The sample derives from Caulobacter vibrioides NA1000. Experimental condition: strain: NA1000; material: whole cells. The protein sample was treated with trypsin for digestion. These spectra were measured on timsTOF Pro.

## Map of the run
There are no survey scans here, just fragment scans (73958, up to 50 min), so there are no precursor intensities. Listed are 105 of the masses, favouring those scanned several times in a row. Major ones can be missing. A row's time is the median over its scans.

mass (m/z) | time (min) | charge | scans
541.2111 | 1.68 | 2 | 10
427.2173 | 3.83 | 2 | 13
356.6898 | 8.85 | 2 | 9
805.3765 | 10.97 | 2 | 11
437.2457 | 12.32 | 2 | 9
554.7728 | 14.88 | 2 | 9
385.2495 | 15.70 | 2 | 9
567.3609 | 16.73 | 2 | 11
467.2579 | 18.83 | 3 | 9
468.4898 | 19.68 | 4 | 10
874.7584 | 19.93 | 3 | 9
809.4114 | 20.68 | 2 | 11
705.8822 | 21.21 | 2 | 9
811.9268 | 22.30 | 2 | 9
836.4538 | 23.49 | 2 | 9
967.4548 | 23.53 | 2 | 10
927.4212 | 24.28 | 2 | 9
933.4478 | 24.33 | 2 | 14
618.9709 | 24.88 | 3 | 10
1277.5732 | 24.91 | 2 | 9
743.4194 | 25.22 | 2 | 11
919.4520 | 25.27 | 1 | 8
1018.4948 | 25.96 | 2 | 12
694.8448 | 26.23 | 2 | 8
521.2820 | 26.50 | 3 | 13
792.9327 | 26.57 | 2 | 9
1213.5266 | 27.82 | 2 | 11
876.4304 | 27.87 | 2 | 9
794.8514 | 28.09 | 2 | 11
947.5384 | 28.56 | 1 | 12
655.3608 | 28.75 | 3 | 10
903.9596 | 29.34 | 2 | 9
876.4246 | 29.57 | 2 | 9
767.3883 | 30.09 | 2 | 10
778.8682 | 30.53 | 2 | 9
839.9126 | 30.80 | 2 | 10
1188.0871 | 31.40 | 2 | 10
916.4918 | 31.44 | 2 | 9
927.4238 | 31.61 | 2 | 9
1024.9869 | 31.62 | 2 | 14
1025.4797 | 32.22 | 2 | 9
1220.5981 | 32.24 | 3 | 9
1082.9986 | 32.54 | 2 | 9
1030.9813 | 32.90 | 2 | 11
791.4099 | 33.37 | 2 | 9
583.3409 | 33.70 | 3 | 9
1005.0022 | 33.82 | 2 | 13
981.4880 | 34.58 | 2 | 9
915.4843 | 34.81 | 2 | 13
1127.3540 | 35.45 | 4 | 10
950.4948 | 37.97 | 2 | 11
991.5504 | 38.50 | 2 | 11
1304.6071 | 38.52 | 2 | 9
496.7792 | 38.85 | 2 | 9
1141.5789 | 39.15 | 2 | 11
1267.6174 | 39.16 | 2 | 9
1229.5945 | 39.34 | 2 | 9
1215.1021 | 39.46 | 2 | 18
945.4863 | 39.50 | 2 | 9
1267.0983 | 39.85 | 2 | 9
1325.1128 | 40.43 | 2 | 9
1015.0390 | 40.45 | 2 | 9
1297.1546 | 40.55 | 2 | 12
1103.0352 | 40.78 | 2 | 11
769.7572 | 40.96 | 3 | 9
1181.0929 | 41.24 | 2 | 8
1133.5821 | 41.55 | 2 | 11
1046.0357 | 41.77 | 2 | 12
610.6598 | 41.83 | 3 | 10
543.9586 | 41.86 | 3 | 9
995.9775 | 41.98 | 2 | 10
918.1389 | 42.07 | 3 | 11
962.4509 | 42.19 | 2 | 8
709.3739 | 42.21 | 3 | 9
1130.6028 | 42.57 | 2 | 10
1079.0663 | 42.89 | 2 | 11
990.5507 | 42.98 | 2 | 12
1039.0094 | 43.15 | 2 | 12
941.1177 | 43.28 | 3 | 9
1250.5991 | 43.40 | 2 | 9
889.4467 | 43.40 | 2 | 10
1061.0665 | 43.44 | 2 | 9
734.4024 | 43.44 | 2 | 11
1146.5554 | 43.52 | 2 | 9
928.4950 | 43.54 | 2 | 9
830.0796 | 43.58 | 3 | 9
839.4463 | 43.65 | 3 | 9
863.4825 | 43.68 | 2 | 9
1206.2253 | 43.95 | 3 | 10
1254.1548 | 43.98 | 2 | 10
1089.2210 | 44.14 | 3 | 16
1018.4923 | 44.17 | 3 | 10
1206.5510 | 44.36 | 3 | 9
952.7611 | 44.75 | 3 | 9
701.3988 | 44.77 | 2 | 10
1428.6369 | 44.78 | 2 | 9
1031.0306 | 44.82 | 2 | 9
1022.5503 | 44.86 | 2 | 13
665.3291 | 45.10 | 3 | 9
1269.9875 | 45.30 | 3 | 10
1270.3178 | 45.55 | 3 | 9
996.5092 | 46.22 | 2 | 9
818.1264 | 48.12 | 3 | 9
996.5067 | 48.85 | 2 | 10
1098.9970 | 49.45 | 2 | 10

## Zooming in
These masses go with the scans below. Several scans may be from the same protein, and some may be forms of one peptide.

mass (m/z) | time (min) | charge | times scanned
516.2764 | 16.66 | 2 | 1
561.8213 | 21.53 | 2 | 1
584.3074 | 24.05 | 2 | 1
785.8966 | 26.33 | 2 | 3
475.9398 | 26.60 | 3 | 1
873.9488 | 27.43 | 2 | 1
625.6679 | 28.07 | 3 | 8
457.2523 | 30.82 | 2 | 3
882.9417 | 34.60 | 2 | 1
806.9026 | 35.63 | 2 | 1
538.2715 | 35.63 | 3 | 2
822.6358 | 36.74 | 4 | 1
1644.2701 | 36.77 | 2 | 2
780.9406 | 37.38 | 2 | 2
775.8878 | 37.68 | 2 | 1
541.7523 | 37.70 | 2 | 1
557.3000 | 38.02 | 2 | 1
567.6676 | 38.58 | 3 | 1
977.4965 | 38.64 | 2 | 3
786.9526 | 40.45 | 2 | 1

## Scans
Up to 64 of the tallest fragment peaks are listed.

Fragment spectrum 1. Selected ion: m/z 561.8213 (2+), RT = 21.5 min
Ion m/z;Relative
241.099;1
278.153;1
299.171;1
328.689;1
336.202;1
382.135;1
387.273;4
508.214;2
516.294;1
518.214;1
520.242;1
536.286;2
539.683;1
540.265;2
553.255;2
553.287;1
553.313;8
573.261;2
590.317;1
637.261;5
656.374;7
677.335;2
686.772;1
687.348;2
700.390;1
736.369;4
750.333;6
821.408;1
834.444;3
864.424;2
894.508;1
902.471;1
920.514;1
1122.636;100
Call: NPVRPGDVIR
Posterior probability: 60%
Runners-up: another sequence or form [40%]
Source protein: 3-hydroxyacyl-[acyl-carrier-protein] dehydratase FabZ (fabZ, B8GWR2), if the peptide is right
Fragment ions:
- y6++, 328.69
- y3+, 387.27
- prec-NH3++, 553.31
- y6+, 656.37
- b7+, 736.37
- y8-NH3+, 894.51
- prec+, 1122.64

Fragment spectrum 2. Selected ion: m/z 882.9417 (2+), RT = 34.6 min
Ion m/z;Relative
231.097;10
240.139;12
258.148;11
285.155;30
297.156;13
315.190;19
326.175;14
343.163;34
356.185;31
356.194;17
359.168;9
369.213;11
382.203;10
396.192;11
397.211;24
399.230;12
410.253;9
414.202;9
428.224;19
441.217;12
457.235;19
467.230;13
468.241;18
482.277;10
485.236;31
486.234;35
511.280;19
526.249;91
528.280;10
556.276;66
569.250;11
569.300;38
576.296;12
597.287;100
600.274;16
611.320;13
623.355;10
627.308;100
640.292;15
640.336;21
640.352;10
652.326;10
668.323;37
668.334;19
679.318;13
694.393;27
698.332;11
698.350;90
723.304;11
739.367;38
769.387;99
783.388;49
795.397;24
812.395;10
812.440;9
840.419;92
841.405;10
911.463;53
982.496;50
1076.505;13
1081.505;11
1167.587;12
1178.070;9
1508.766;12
Call: AAAAEAAAAAAAAPAVEEAPA
Posterior probability: 99%
Runners-up: none close
Source protein: Small ribosomal subunit protein bS16 (rpsP, B8GVS9)
Fragment ions:
- y3+, 258.15
- b4+, 285.16
- internal AAAE, 343.16
- b5-H2O+, 396.19
- internal PAVE, 397.21
- b5+, 414.20
- b6-H2O+, 467.23
- b6+, 485.24
- internal PAVEE, 526.25
- a7+, 528.28
- b7+, 556.28
- y6-H2O+, 597.29
- b8+, 627.31
- y7-H2O+, 668.32
- b9+, 698.35
- b10+, 769.39
- y8+, 783.39
- b11+, 840.42
- b12+, 911.46
- b13+, 982.50

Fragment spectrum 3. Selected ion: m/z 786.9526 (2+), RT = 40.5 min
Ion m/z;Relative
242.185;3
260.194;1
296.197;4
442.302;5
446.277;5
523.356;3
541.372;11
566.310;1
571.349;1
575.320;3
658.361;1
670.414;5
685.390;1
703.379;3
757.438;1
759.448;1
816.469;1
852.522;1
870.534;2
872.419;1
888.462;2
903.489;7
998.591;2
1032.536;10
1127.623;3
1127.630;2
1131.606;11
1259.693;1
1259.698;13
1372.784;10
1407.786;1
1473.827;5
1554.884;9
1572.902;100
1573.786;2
Call: VTLKVESIQEWLK
Posterior probability: 99%
Runners-up: none close
Source protein: Small ribosomal subunit protein bS16 (rpsP, B8GVS9)
Fragment ions:
- y2-H2O+, 242.19
- y2+, 260.19
- b3-H2O+, 296.20
- b4+, 442.30
- y3+, 446.28
- b5-H2O+, 523.36
- b5+, 541.37
- y9++, 566.31
- y4+, 575.32
- b6+, 670.41
- y5+, 703.38
- b7+, 757.44
- y6+, 816.47
- b8-H2O+, 852.52
- b8+, 870.53
- y7+, 903.49
- b9+, 998.59
- y8+, 1032.54
- b10+, 1127.63
- y9+, 1131.61
- y10+, 1259.70
- y11+, 1372.78
- y12+, 1473.83
- prec+, 1572.90

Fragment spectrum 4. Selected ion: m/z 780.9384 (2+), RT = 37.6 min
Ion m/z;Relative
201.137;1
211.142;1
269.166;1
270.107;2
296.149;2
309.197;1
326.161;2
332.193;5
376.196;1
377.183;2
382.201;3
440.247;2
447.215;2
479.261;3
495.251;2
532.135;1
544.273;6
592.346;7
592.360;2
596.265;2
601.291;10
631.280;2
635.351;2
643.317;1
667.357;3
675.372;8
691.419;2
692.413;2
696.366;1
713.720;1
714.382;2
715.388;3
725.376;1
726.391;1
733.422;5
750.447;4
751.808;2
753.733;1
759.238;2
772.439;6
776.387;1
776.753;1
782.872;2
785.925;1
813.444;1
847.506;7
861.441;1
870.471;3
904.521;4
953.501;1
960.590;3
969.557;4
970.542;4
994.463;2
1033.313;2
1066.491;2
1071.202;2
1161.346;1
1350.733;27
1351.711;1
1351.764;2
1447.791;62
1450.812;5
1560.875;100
Call: no reliable match
Part of the spectrum fits: LPPNGIVGVIGPNGAGK (2+), giving b2+ 211.14, y4+ 332.19, b5+ 479.26, b6+ 592.35, b9+ 847.51, b10+ 960.59

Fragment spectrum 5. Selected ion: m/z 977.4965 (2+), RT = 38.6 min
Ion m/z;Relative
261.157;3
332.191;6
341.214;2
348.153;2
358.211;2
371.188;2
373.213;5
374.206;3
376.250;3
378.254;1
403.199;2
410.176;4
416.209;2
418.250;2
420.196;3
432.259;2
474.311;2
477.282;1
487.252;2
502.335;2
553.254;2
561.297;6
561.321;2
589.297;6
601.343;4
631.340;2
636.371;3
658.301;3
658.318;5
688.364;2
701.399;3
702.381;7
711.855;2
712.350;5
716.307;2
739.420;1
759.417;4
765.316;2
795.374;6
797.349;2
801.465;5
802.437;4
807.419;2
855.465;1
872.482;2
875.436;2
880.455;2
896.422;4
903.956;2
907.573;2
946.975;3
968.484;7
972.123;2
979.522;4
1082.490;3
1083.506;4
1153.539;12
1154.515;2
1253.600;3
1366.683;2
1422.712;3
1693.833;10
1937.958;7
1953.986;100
Call: FLAAQ(deam)GLVAWTHGNNPEK
Posterior probability: 98%
Runners-up: none close
Source protein: Small ribosomal subunit protein bS16 (rpsP, B8GVS9)
Fragment ions:
- b2+, 261.16
- b3+, 332.19
- y3+, 373.21
- internal THGN, 410.18
- y4+, 487.25
- b6+, 589.30
- y6+, 658.32
- b7+, 702.38
- y13++, 711.86
- y7+, 795.37
- b8+, 801.47
- b9-NH3+, 855.47
- b9+, 872.48
- y8+, 896.42
- y17++, 903.96
- prec-H2O++, 968.48
- y9+, 1082.49
- y10+, 1153.54
- y13+, 1422.71
- y16+, 1693.83
- prec+, 1953.99

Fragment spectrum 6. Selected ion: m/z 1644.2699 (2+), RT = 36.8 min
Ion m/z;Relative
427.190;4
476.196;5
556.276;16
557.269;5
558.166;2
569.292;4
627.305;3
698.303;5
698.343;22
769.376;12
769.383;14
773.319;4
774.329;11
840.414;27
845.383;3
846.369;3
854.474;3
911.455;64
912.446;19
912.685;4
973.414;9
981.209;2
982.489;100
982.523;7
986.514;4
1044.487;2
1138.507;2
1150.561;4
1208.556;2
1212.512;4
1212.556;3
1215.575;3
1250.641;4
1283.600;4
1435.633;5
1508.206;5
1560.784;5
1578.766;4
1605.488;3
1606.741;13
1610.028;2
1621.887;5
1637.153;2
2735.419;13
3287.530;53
Relative to scan 2, this peptide measures about 1522.66 Da heavier. Recurring here: that scan's b7+, b8+, b9+, b10+, b11+, b12+ and b13+.
Call: AAAAEAAAAAAAAPAVEEAPAEEAPAAEAPAEEAAEG
Posterior probability: 90%
Runners-up: none close
Source protein: Small ribosomal subunit protein bS16 (rpsP, B8GVS9)
Fragment ions:
- y5+, 476.20
- b7+, 556.28
- b8+, 627.31
- b9+, 698.34
- b10+, 769.38
- y8+, 773.32
- b11+, 840.41
- b12+, 911.46
- y10+, 973.41
- b13+, 982.49
- b15+, 1150.56
- y13+, 1212.56
- b19-H2O+, 1560.78
- b19+, 1578.77

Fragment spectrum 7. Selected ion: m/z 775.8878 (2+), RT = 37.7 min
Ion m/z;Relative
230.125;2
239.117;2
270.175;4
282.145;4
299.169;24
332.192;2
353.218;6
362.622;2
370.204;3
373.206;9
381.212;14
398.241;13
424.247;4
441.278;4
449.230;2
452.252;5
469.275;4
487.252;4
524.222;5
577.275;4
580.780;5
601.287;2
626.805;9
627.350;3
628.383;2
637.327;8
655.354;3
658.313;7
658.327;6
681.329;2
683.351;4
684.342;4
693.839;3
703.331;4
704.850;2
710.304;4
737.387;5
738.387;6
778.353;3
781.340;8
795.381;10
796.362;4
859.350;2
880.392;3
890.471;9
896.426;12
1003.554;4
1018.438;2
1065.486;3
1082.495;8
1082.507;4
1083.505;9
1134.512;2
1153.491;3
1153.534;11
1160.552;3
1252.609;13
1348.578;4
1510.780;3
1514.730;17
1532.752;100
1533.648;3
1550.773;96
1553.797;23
Compared with scan 5, the neutral mass is about 403.22 Da lighter. The peaks in common include scan 5's y3+, y4+, y6+, y7+, y8+, y9+ and y10+. Shifted by that mass: that scan's b7+ to 299.17 (b3+ here), b8+ to 398.24 (b4+ here), b9+ to 469.28 (b5+ here).
Call: QGLVAWTHGNNPEK
Posterior probability: 99%
Runners-up: none close
Source protein: Small ribosomal subunit protein bS16 (rpsP, B8GVS9)
Fragment ions:
- b3-NH3+, 282.15
- b3+, 299.17
- y3+, 373.21
- b4-NH3+, 381.21
- b4+, 398.24
- a5+, 441.28
- b5-NH3+, 452.25
- b5+, 469.28
- y4+, 487.25
- y10++, 577.28
- b11-H2O++, 580.78
- y5+, 601.29
- y11++, 626.81
- b6+, 655.35
- y6+, 658.31
- y12++, 683.35
- b13-H2O++, 693.84
- b7-H2O+, 738.39
- y7-NH3+, 778.35
- y7+, 795.38
- y8+, 896.43
- y9-NH3+, 1065.49
- y9+, 1082.51
- y10+, 1153.53
- b11-H2O+, 1160.55
- y11+, 1252.61
- prec+, 1550.77

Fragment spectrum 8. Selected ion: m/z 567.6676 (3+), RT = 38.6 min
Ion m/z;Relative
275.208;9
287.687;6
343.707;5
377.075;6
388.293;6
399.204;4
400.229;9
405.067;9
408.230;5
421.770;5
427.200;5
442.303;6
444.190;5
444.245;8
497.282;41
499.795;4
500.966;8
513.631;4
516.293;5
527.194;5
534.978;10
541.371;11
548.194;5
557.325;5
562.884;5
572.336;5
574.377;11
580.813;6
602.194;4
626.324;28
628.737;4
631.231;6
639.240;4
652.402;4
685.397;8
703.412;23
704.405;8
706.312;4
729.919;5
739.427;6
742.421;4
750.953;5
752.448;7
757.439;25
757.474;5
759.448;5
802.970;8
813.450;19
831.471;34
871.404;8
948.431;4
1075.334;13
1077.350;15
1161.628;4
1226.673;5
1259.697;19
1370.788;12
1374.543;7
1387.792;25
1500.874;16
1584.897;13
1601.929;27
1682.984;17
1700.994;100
Compared with scan 3, this peptide measures about 128.09 Da heavier. Shared peaks include scan 3's b4+, b5+ and b7+. Moved by the same mass: scan 3's y2+ to 388.29 (y3+ here), y3+ to 574.38 (y4+ here), y4+ to 703.41 (y5+ here), y5+ to 831.47 (y6+ here), y9+ to 1259.70 (y10+ here).
Call: VTLKVESIQEWLKK
Posterior probability: 99%
Runners-up: none close
Source protein: Small ribosomal subunit protein bS16 (rpsP, B8GVS9)
Fragment ions:
- y2+, 275.21
- y4++, 287.69
- y3+, 388.29
- b4+, 442.30
- internal QEW, 444.19
- internal KVES, 444.25
- b9++, 499.80
- y12+++, 500.97
- y8++, 516.29
- b5+, 541.37
- y4+, 574.38
- y9++, 580.81
- b6-H2O+, 652.40
- y5-H2O+, 685.40
- y5+, 703.41
- b7-H2O+, 739.43
- y12-NH3++, 742.42
- y12++, 750.95
- b7+, 757.44
- y6-H2O+, 813.45
- y6+, 831.47
- y10+, 1259.70
- y11-NH3+, 1370.79
- y11+, 1387.79
- y12+, 1500.87
- y13-NH3+, 1584.90
- y13+, 1601.93
- prec+, 1700.99

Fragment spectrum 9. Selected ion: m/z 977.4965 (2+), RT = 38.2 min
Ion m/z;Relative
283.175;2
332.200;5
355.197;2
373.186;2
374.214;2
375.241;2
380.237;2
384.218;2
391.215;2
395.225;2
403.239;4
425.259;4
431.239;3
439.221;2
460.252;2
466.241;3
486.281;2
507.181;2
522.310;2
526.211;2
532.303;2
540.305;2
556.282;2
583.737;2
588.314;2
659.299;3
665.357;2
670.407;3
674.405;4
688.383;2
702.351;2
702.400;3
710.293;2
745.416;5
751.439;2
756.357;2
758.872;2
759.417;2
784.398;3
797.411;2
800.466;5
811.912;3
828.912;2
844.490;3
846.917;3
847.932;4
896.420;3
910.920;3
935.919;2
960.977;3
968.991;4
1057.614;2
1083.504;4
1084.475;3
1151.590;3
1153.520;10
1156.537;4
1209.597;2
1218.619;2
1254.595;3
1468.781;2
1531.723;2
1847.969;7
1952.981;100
Call: not identified

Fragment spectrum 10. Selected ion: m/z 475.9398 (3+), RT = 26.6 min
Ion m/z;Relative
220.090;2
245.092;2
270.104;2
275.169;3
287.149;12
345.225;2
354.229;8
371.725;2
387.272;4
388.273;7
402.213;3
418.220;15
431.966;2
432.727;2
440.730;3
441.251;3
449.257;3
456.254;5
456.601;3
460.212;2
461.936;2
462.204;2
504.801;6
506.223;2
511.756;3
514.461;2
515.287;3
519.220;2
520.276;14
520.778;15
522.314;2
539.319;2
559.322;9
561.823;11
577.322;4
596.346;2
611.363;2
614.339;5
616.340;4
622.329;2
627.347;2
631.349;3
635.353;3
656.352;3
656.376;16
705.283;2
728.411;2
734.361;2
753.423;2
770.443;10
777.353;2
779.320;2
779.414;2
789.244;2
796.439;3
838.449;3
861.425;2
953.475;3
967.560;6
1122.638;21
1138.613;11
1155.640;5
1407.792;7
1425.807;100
Call: FRNPVRPGDVIR
Posterior probability: 99%
Runners-up: none close
Source protein: 3-hydroxyacyl-[acyl-carrier-protein] dehydratase FabZ (fabZ, B8GWR2)
Fragment ions:
- b2-NH3+, 287.15
- y3+, 387.27
- b3+, 418.22
- y9++, 504.80
- b9++, 520.28
- b9++ isotope, 520.78
- y5+, 559.32
- y10++, 561.82
- b5+, 614.34
- internal PVRPGD, 622.33
- y6+, 656.38
- b6-NH3+, 753.42
- b6+, 770.44
- y10+, 1122.64
- b10+, 1138.61
- prec+, 1425.81

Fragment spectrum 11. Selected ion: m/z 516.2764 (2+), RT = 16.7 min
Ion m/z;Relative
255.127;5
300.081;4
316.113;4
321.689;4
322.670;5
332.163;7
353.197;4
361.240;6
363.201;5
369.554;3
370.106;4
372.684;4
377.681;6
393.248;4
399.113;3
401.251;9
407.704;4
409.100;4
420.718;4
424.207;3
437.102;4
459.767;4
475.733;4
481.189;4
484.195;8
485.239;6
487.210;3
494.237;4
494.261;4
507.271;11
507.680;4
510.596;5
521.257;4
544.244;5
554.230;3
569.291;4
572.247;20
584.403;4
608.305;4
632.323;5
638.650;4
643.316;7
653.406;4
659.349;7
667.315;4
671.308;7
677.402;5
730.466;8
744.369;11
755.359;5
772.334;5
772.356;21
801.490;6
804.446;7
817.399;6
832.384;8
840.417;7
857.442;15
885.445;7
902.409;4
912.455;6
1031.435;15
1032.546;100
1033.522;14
Call: DDANRVTLK
Posterior probability: 99%
Runners-up: none close
Source protein: Small ribosomal subunit protein bS16 (rpsP, B8GVS9)
Fragment ions:
- y3+, 361.24
- b7-H2O++, 377.68
- b4-NH3+, 399.11
- y7++, 401.25
- prec-H2O++, 507.27
- a5+, 544.24
- b5-H2O+, 554.23
- b5+, 572.25
- a6+, 643.32
- b6+, 671.31
- y6+, 730.47
- b7+, 772.36
- y7+, 801.49
- a8+, 857.44
- b8+, 885.45

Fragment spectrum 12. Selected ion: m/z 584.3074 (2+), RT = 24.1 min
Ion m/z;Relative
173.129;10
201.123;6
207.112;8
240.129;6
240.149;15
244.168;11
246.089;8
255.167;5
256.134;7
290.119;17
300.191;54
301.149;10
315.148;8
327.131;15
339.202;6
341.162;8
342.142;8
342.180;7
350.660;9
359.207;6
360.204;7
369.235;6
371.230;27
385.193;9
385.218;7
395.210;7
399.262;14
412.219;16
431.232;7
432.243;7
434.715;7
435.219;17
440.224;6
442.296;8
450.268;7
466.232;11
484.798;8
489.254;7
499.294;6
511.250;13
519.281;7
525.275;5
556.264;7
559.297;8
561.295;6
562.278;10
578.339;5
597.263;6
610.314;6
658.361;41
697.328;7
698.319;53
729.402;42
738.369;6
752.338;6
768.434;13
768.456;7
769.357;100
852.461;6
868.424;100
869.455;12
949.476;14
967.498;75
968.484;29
Call: SIVVADSHSPR
Posterior probability: 98%
Runners-up: none close
Source protein: Small ribosomal subunit protein bS16 (rpsP, B8GVS9)
Fragment ions:
- a2+, 173.13
- b2+, 201.12
- b3+, 300.19
- y3-NH3+, 342.18
- y3+, 359.21
- b4+, 399.26
- y8++, 434.72
- y6+, 698.32
- y7-NH3+, 752.34
- y7+, 769.36
- y8+, 868.42
- y9-H2O+, 949.48
- y9+, 967.50

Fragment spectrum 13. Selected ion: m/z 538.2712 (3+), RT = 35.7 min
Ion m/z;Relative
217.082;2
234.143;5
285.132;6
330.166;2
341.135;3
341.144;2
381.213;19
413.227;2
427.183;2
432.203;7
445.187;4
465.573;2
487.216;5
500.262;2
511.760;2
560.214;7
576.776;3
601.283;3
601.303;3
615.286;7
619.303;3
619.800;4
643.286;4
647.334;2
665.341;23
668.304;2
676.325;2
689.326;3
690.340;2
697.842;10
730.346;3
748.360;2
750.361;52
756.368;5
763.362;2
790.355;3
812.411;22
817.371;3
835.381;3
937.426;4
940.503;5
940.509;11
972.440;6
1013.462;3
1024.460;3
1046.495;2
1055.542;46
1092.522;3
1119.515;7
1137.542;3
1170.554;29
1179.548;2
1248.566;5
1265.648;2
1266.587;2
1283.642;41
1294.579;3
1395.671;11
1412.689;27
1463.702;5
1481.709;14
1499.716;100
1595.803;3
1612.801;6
Call: ISEIDDKFHFFSK
Posterior probability: 99%
Runners-up: none close
Source protein: Ribosomal RNA large subunit methyltransferase E (rlmE, Q9A7V4)
Fragment ions:
- internal SE, 217.08
- y2+, 234.14
- b3+, 330.17
- y3+, 381.21
- internal KFH, 413.23
- internal FHF, 432.20
- y9-H2O++, 576.78
- y5-H2O+, 647.33
- y5+, 665.34
- b11++, 690.34
- y11-H2O++, 697.84
- y12++, 750.36
- y6+, 812.41
- y7+, 940.50
- y8+, 1055.54
- y9+, 1170.55
- y10+, 1283.64
- y11-NH3+, 1395.67
- y11+, 1412.69
- y12-H2O+, 1481.71
- y12+, 1499.72
- prec+, 1612.80

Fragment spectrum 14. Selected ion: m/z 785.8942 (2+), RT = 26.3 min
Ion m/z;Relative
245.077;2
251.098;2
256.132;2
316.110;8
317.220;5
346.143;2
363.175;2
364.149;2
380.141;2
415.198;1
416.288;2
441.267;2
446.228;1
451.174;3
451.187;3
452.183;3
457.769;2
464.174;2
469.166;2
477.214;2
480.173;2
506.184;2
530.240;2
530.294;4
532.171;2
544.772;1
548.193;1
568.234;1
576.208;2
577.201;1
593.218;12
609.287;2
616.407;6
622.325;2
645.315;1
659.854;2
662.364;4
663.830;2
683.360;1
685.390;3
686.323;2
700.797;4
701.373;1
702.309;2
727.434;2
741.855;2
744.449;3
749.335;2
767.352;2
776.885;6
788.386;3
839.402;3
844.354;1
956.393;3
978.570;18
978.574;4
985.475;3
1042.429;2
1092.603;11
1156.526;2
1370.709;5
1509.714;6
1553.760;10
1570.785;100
Call: AEDYNPHQSIVGIK
Posterior probability: 99%
Runners-up: none close
Source protein: 3-hydroxyacyl-[acyl-carrier-protein] dehydratase FabZ (fabZ, B8GWR2)
Fragment ions:
- b3+, 316.11
- y3+, 317.22
- y4+, 416.29
- y8++, 441.27
- b5+, 593.22
- y6+, 616.41
- internal PHQSIV, 662.36
- y7-NH3+, 727.43
- y13-NH3++, 741.86
- y7+, 744.45
- prec-H2O++, 776.89
- y9+, 978.57
- b9+, 1042.43
- y10+, 1092.60
- y12+, 1370.71
- prec+, 1570.79

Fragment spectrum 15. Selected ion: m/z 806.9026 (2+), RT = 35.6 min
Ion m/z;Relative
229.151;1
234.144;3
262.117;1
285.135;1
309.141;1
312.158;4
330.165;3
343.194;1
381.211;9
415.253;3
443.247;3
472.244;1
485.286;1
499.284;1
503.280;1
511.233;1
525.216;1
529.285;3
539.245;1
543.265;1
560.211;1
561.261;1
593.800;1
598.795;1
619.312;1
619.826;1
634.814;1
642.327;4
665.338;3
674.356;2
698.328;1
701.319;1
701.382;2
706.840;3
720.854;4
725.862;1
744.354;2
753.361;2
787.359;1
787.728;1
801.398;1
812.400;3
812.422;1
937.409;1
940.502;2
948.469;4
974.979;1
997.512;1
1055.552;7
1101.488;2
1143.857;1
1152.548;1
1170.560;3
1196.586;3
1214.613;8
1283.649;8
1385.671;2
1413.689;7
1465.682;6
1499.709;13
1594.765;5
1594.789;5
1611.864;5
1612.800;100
Same neutral mass as scan 13, at another charge and at about the same time. Shared peaks include scan 13's y2+, y3+, y5+, y6+, y7+, y9+, y10+ and y12+.
Call: ISEIDDKFHFFSK
Posterior probability: 99%
Runners-up: none close
Source protein: Ribosomal RNA large subunit methyltransferase E (rlmE, Q9A7V4)
Fragment ions:
- y2+, 234.14
- b3-H2O+, 312.16
- b3+, 330.17
- y3+, 381.21
- a4+, 415.25
- b4+, 443.25
- b9++, 543.27
- y10++, 642.33
- y5+, 665.34
- y11-NH3++, 698.33
- y11++, 706.84
- b7+, 801.40
- y6+, 812.40
- y7+, 940.50
- b8+, 948.47
- y9-H2O+, 1152.55
- y9+, 1170.56
- y10+, 1283.65
- y12+, 1499.71
- prec+, 1612.80

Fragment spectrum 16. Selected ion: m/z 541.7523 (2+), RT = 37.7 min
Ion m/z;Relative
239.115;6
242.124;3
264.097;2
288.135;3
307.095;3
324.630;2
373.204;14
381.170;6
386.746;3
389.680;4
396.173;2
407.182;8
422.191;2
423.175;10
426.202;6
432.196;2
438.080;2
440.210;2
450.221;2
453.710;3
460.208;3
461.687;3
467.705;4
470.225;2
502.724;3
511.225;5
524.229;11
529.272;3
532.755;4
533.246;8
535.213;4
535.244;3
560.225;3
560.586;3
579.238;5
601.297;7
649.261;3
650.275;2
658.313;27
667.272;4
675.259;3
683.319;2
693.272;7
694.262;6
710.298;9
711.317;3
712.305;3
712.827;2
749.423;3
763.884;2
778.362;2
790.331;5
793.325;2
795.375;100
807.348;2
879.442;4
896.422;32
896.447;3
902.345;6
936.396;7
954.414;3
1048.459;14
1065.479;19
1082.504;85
Against scan 7, this peptide measures about 468.27 Da lighter. The peaks in common include that scan's y3+, y5+, y6+, y7+ and y8+.
Call: WTHGNNPEK
Posterior probability: 99%
Runners-up: none close
Source protein: Small ribosomal subunit protein bS16 (rpsP, B8GVS9)
Fragment ions:
- internal TH, 239.12
- b2+, 288.14
- y3+, 373.20
- y7-NH3++, 389.68
- b3-H2O+, 407.18
- internal HGNN, 423.18
- y8-NH3++, 440.21
- y4-NH3+, 470.23
- prec-H2O++, 532.76
- prec-NH3++, 533.25
- b5-NH3+, 579.24
- y5+, 601.30
- y6+, 658.31
- b6-NH3+, 693.27
- b6+, 710.30
- y7-NH3+, 778.36
- b7-NH3+, 790.33
- y7+, 795.38
- b7+, 807.35
- y8+, 896.42
- b8+, 936.40
- prec+, 1082.50

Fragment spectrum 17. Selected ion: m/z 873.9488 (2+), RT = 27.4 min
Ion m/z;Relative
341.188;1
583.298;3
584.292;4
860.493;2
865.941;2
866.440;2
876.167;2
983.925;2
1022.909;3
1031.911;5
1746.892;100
Call: RPYYSIVVADSHSPR
Posterior probability: 60%
Runners-up: another sequence or form [40%]
Source protein: Small ribosomal subunit protein bS16 (rpsP, B8GVS9), if the peptide is right
Fragment ions:
- y3-H2O+, 341.19
- y5+, 583.30
- prec+, 1746.89

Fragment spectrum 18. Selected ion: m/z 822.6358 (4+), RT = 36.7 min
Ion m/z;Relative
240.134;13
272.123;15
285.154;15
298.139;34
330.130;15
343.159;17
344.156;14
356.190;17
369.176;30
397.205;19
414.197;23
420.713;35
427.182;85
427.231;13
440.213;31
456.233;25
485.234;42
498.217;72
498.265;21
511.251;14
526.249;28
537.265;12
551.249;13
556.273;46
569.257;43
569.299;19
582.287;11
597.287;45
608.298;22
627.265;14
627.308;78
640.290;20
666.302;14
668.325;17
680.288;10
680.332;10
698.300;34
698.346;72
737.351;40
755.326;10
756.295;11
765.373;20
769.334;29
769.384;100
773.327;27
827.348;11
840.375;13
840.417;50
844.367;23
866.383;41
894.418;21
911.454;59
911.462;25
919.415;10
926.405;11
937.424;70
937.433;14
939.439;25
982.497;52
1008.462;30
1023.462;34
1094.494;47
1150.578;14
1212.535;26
Same neutral mass as scan 6, in a different charge state and at about the same time. Shared peaks include that scan's b9+, b10+, b11+, b12+, b13+, b15+, y8+ and y13+.
Call: AAAAEAAAAAAAAPAVEEAPAEEAPAAEAPAEEAAEG
Posterior probability: 90%
Runners-up: none close
Source protein: Small ribosomal subunit protein bS16 (rpsP, B8GVS9)
Fragment ions:
- internal AAP, 240.13
- internal AAE, 272.12
- b4+, 285.15
- internal EAP, 298.14
- internal EEA, 330.13
- internal AAAE, 343.16
- internal EAPA, 369.18
- internal PAVE, 397.21
- b5+, 414.20
- internal EEAP, 427.18
- internal PAAEA, 440.21
- b6+, 485.23
- internal PAEEA, 498.22
- internal PAVEE, 526.25
- internal PAAEAP, 537.27
- b7+, 556.27
- internal PAEEAA, 569.26
- internal PAVEEA, 597.29
- b8+, 627.31
- b9-H2O+, 680.33
- b9+, 698.35
- y8-H2O+, 755.33
- b10+, 769.38
- y8+, 773.33
- b11+, 840.42
- y9+, 844.37
- b12+, 911.46
- b13+, 982.50
- b15+, 1150.58
- y13+, 1212.54

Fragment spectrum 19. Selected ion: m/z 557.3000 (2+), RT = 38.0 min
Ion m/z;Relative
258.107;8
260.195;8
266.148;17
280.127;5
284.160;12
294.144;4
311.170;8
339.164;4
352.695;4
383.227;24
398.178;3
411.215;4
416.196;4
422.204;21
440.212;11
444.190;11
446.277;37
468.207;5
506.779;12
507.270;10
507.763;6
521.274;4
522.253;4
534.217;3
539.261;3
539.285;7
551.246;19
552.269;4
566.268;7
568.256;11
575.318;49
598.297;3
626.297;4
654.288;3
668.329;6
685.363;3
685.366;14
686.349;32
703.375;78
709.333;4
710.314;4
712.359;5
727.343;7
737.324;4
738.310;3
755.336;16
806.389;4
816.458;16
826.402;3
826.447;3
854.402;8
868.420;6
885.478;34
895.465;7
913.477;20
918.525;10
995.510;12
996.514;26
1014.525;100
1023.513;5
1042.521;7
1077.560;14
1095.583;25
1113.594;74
Relative to scan 3, this peptide measures about 459.31 Da lighter. Shared peaks include that scan's y2+, y3+, y4+, y5+ and y6+. Shifted by that mass: scan 3's b9+ to 539.29 (b5+ here), b10+ to 668.33 (b6+ here), y12+ to 1014.53 (y8+ here).
Call: VES(-h2o)IQEWLK
Posterior probability: 85%
Runners-up: another sequence or form [15%]
Source protein: Small ribosomal subunit protein bS16 (rpsP, B8GVS9)
Fragment ions:
- internal QE, 258.11
- y2+, 260.20
- b3-H2O+, 280.13
- internal S(-h2o)IQ, 311.17
- internal ES(-h2o)IQ, 440.21
- internal QEW, 444.19
- y3+, 446.28
- y8++, 507.76
- b5-H2O+, 521.27
- b5-NH3+, 522.25
- b5+, 539.29
- y4+, 575.32
- b6+, 668.33
- y5-H2O+, 685.37
- y5-NH3+, 686.35
- y5+, 703.38
- y6+, 816.46
- a7+, 826.40
- b7+, 854.40
- y7+, 885.48
- y8-H2O+, 996.51
- y8+, 1014.53
- prec+, 1113.59

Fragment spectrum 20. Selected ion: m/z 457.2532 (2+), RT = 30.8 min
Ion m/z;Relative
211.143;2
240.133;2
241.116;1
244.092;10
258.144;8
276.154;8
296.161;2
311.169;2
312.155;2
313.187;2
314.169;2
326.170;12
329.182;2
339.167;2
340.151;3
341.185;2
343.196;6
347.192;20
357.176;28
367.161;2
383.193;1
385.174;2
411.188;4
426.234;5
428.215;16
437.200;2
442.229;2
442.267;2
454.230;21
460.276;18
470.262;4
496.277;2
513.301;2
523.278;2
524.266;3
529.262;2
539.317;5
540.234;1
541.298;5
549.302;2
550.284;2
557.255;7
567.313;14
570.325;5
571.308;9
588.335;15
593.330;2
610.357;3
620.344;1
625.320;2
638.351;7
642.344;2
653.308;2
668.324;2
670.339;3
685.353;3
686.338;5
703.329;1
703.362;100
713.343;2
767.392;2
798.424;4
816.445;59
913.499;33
Call: unassigned

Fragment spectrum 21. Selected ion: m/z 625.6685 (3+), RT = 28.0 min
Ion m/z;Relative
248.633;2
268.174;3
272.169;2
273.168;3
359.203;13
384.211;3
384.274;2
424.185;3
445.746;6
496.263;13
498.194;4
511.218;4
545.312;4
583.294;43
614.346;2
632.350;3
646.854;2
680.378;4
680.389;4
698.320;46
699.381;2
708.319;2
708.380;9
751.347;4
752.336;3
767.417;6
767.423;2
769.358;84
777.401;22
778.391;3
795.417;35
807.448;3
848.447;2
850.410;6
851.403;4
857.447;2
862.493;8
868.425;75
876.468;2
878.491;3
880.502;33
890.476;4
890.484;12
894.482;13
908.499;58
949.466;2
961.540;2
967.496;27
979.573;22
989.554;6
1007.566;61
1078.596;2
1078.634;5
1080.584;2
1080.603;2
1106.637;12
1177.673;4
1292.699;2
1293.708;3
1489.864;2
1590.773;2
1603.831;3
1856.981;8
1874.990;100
Relative to scan 12, this peptide measures about 707.38 Da heavier. The peaks in common include scan 12's y3+, y6+, y7+, y8+ and y9+. Moved by the same mass: scan 12's b2+ to 908.50 (b7+ here), b3+ to 1007.57 (b8+ here), b4+ to 1106.64 (b9+ here).
Call: KRPYYSIVVADSHSPR
Posterior probability: 99%
Runners-up: none close
Source protein: Small ribosomal subunit protein bS16 (rpsP, B8GVS9)
Fragment ions:
- y4++, 248.63
- b2-NH3+, 268.17
- y2+, 272.17
- y3+, 359.20
- internal PYY, 424.19
- b7-H2O++, 445.75
- y4+, 496.26
- internal PYYS, 511.22
- y5+, 583.29
- b11++, 646.85
- a5+, 680.39
- y6+, 698.32
- b5+, 708.38
- y7-H2O+, 751.35
- y7-NH3+, 752.34
- a6+, 767.42
- y7+, 769.36
- b6-H2O+, 777.40
- b6-NH3+, 778.39
- b6+, 795.42
- y8-H2O+, 850.41
- y8-NH3+, 851.40
- y8+, 868.43
- a7+, 880.50
- b7-H2O+, 890.48
- b7+, 908.50
- y9+, 967.50
- a8+, 979.57
- b8-H2O+, 989.55
- b8+, 1007.57
- a9+, 1078.63
- y10+, 1080.58
- b9+, 1106.64
- b10+, 1177.67
- b11+, 1292.70
- b11+ isotope, 1293.71
- b14+, 1603.83
- prec+, 1874.99

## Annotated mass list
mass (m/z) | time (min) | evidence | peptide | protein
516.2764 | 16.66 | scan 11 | DDANRVTLK | rpsP
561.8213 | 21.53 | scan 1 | NPVRPGDVIR (uncertain) | fabZ, if the peptide is right
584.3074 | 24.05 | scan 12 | SIVVADSHSPR | rpsP
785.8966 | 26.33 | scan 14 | AEDYNPHQSIVGIK | fabZ
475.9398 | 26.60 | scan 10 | FRNPVRPGDVIR | fabZ
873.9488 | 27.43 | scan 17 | RPYYSIVVADSHSPR (uncertain) | rpsP, if the peptide is right
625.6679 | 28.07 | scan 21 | KRPYYSIVVADSHSPR | rpsP
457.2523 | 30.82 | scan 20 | no label | -
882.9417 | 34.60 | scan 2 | AAAAEAAAAAAAAPAVEEAPA | rpsP
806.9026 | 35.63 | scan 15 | ISEIDDKFHFFSK | rlmE
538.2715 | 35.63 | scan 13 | ISEIDDKFHFFSK | rlmE
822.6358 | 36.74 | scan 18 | AAAAEAAAAAAAAPAVEEAPAEEAPAAEAPAEEAAEG | rpsP
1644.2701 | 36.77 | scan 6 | AAAAEAAAAAAAAPAVEEAPAEEAPAAEAPAEEAAEG | rpsP
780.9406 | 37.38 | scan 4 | no label | -
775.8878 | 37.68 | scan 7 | QGLVAWTHGNNPEK | rpsP
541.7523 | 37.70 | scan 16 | WTHGNNPEK | rpsP
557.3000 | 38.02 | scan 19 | VES(-h2o)IQEWLK | rpsP
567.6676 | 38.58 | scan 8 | VTLKVESIQEWLKK | rpsP
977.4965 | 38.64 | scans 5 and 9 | FLAAQ(deam)GLVAWTHGNNPEK | rpsP
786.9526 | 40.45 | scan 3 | VTLKVESIQEWLK | rpsP

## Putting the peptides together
- Scans 2, 3, 5, 6, 7, 8, 11, 12, 16, 18, 19 and 21: 11 peptides of Small ribosomal subunit protein bS16 (rpsP, B8GVS9). These scans cover residues 13-28, 46-64, 75-92 and 129-165 of its 165 residues. Scan 17 may belong here too.
- Scans 10 and 14: 2 peptides of 3-hydroxyacyl-[acyl-carrier-protein] dehydratase FabZ (fabZ, B8GWR2). These scans cover residues 34-47 and 106-117 of its 159 residues. Scan 1 may belong here too.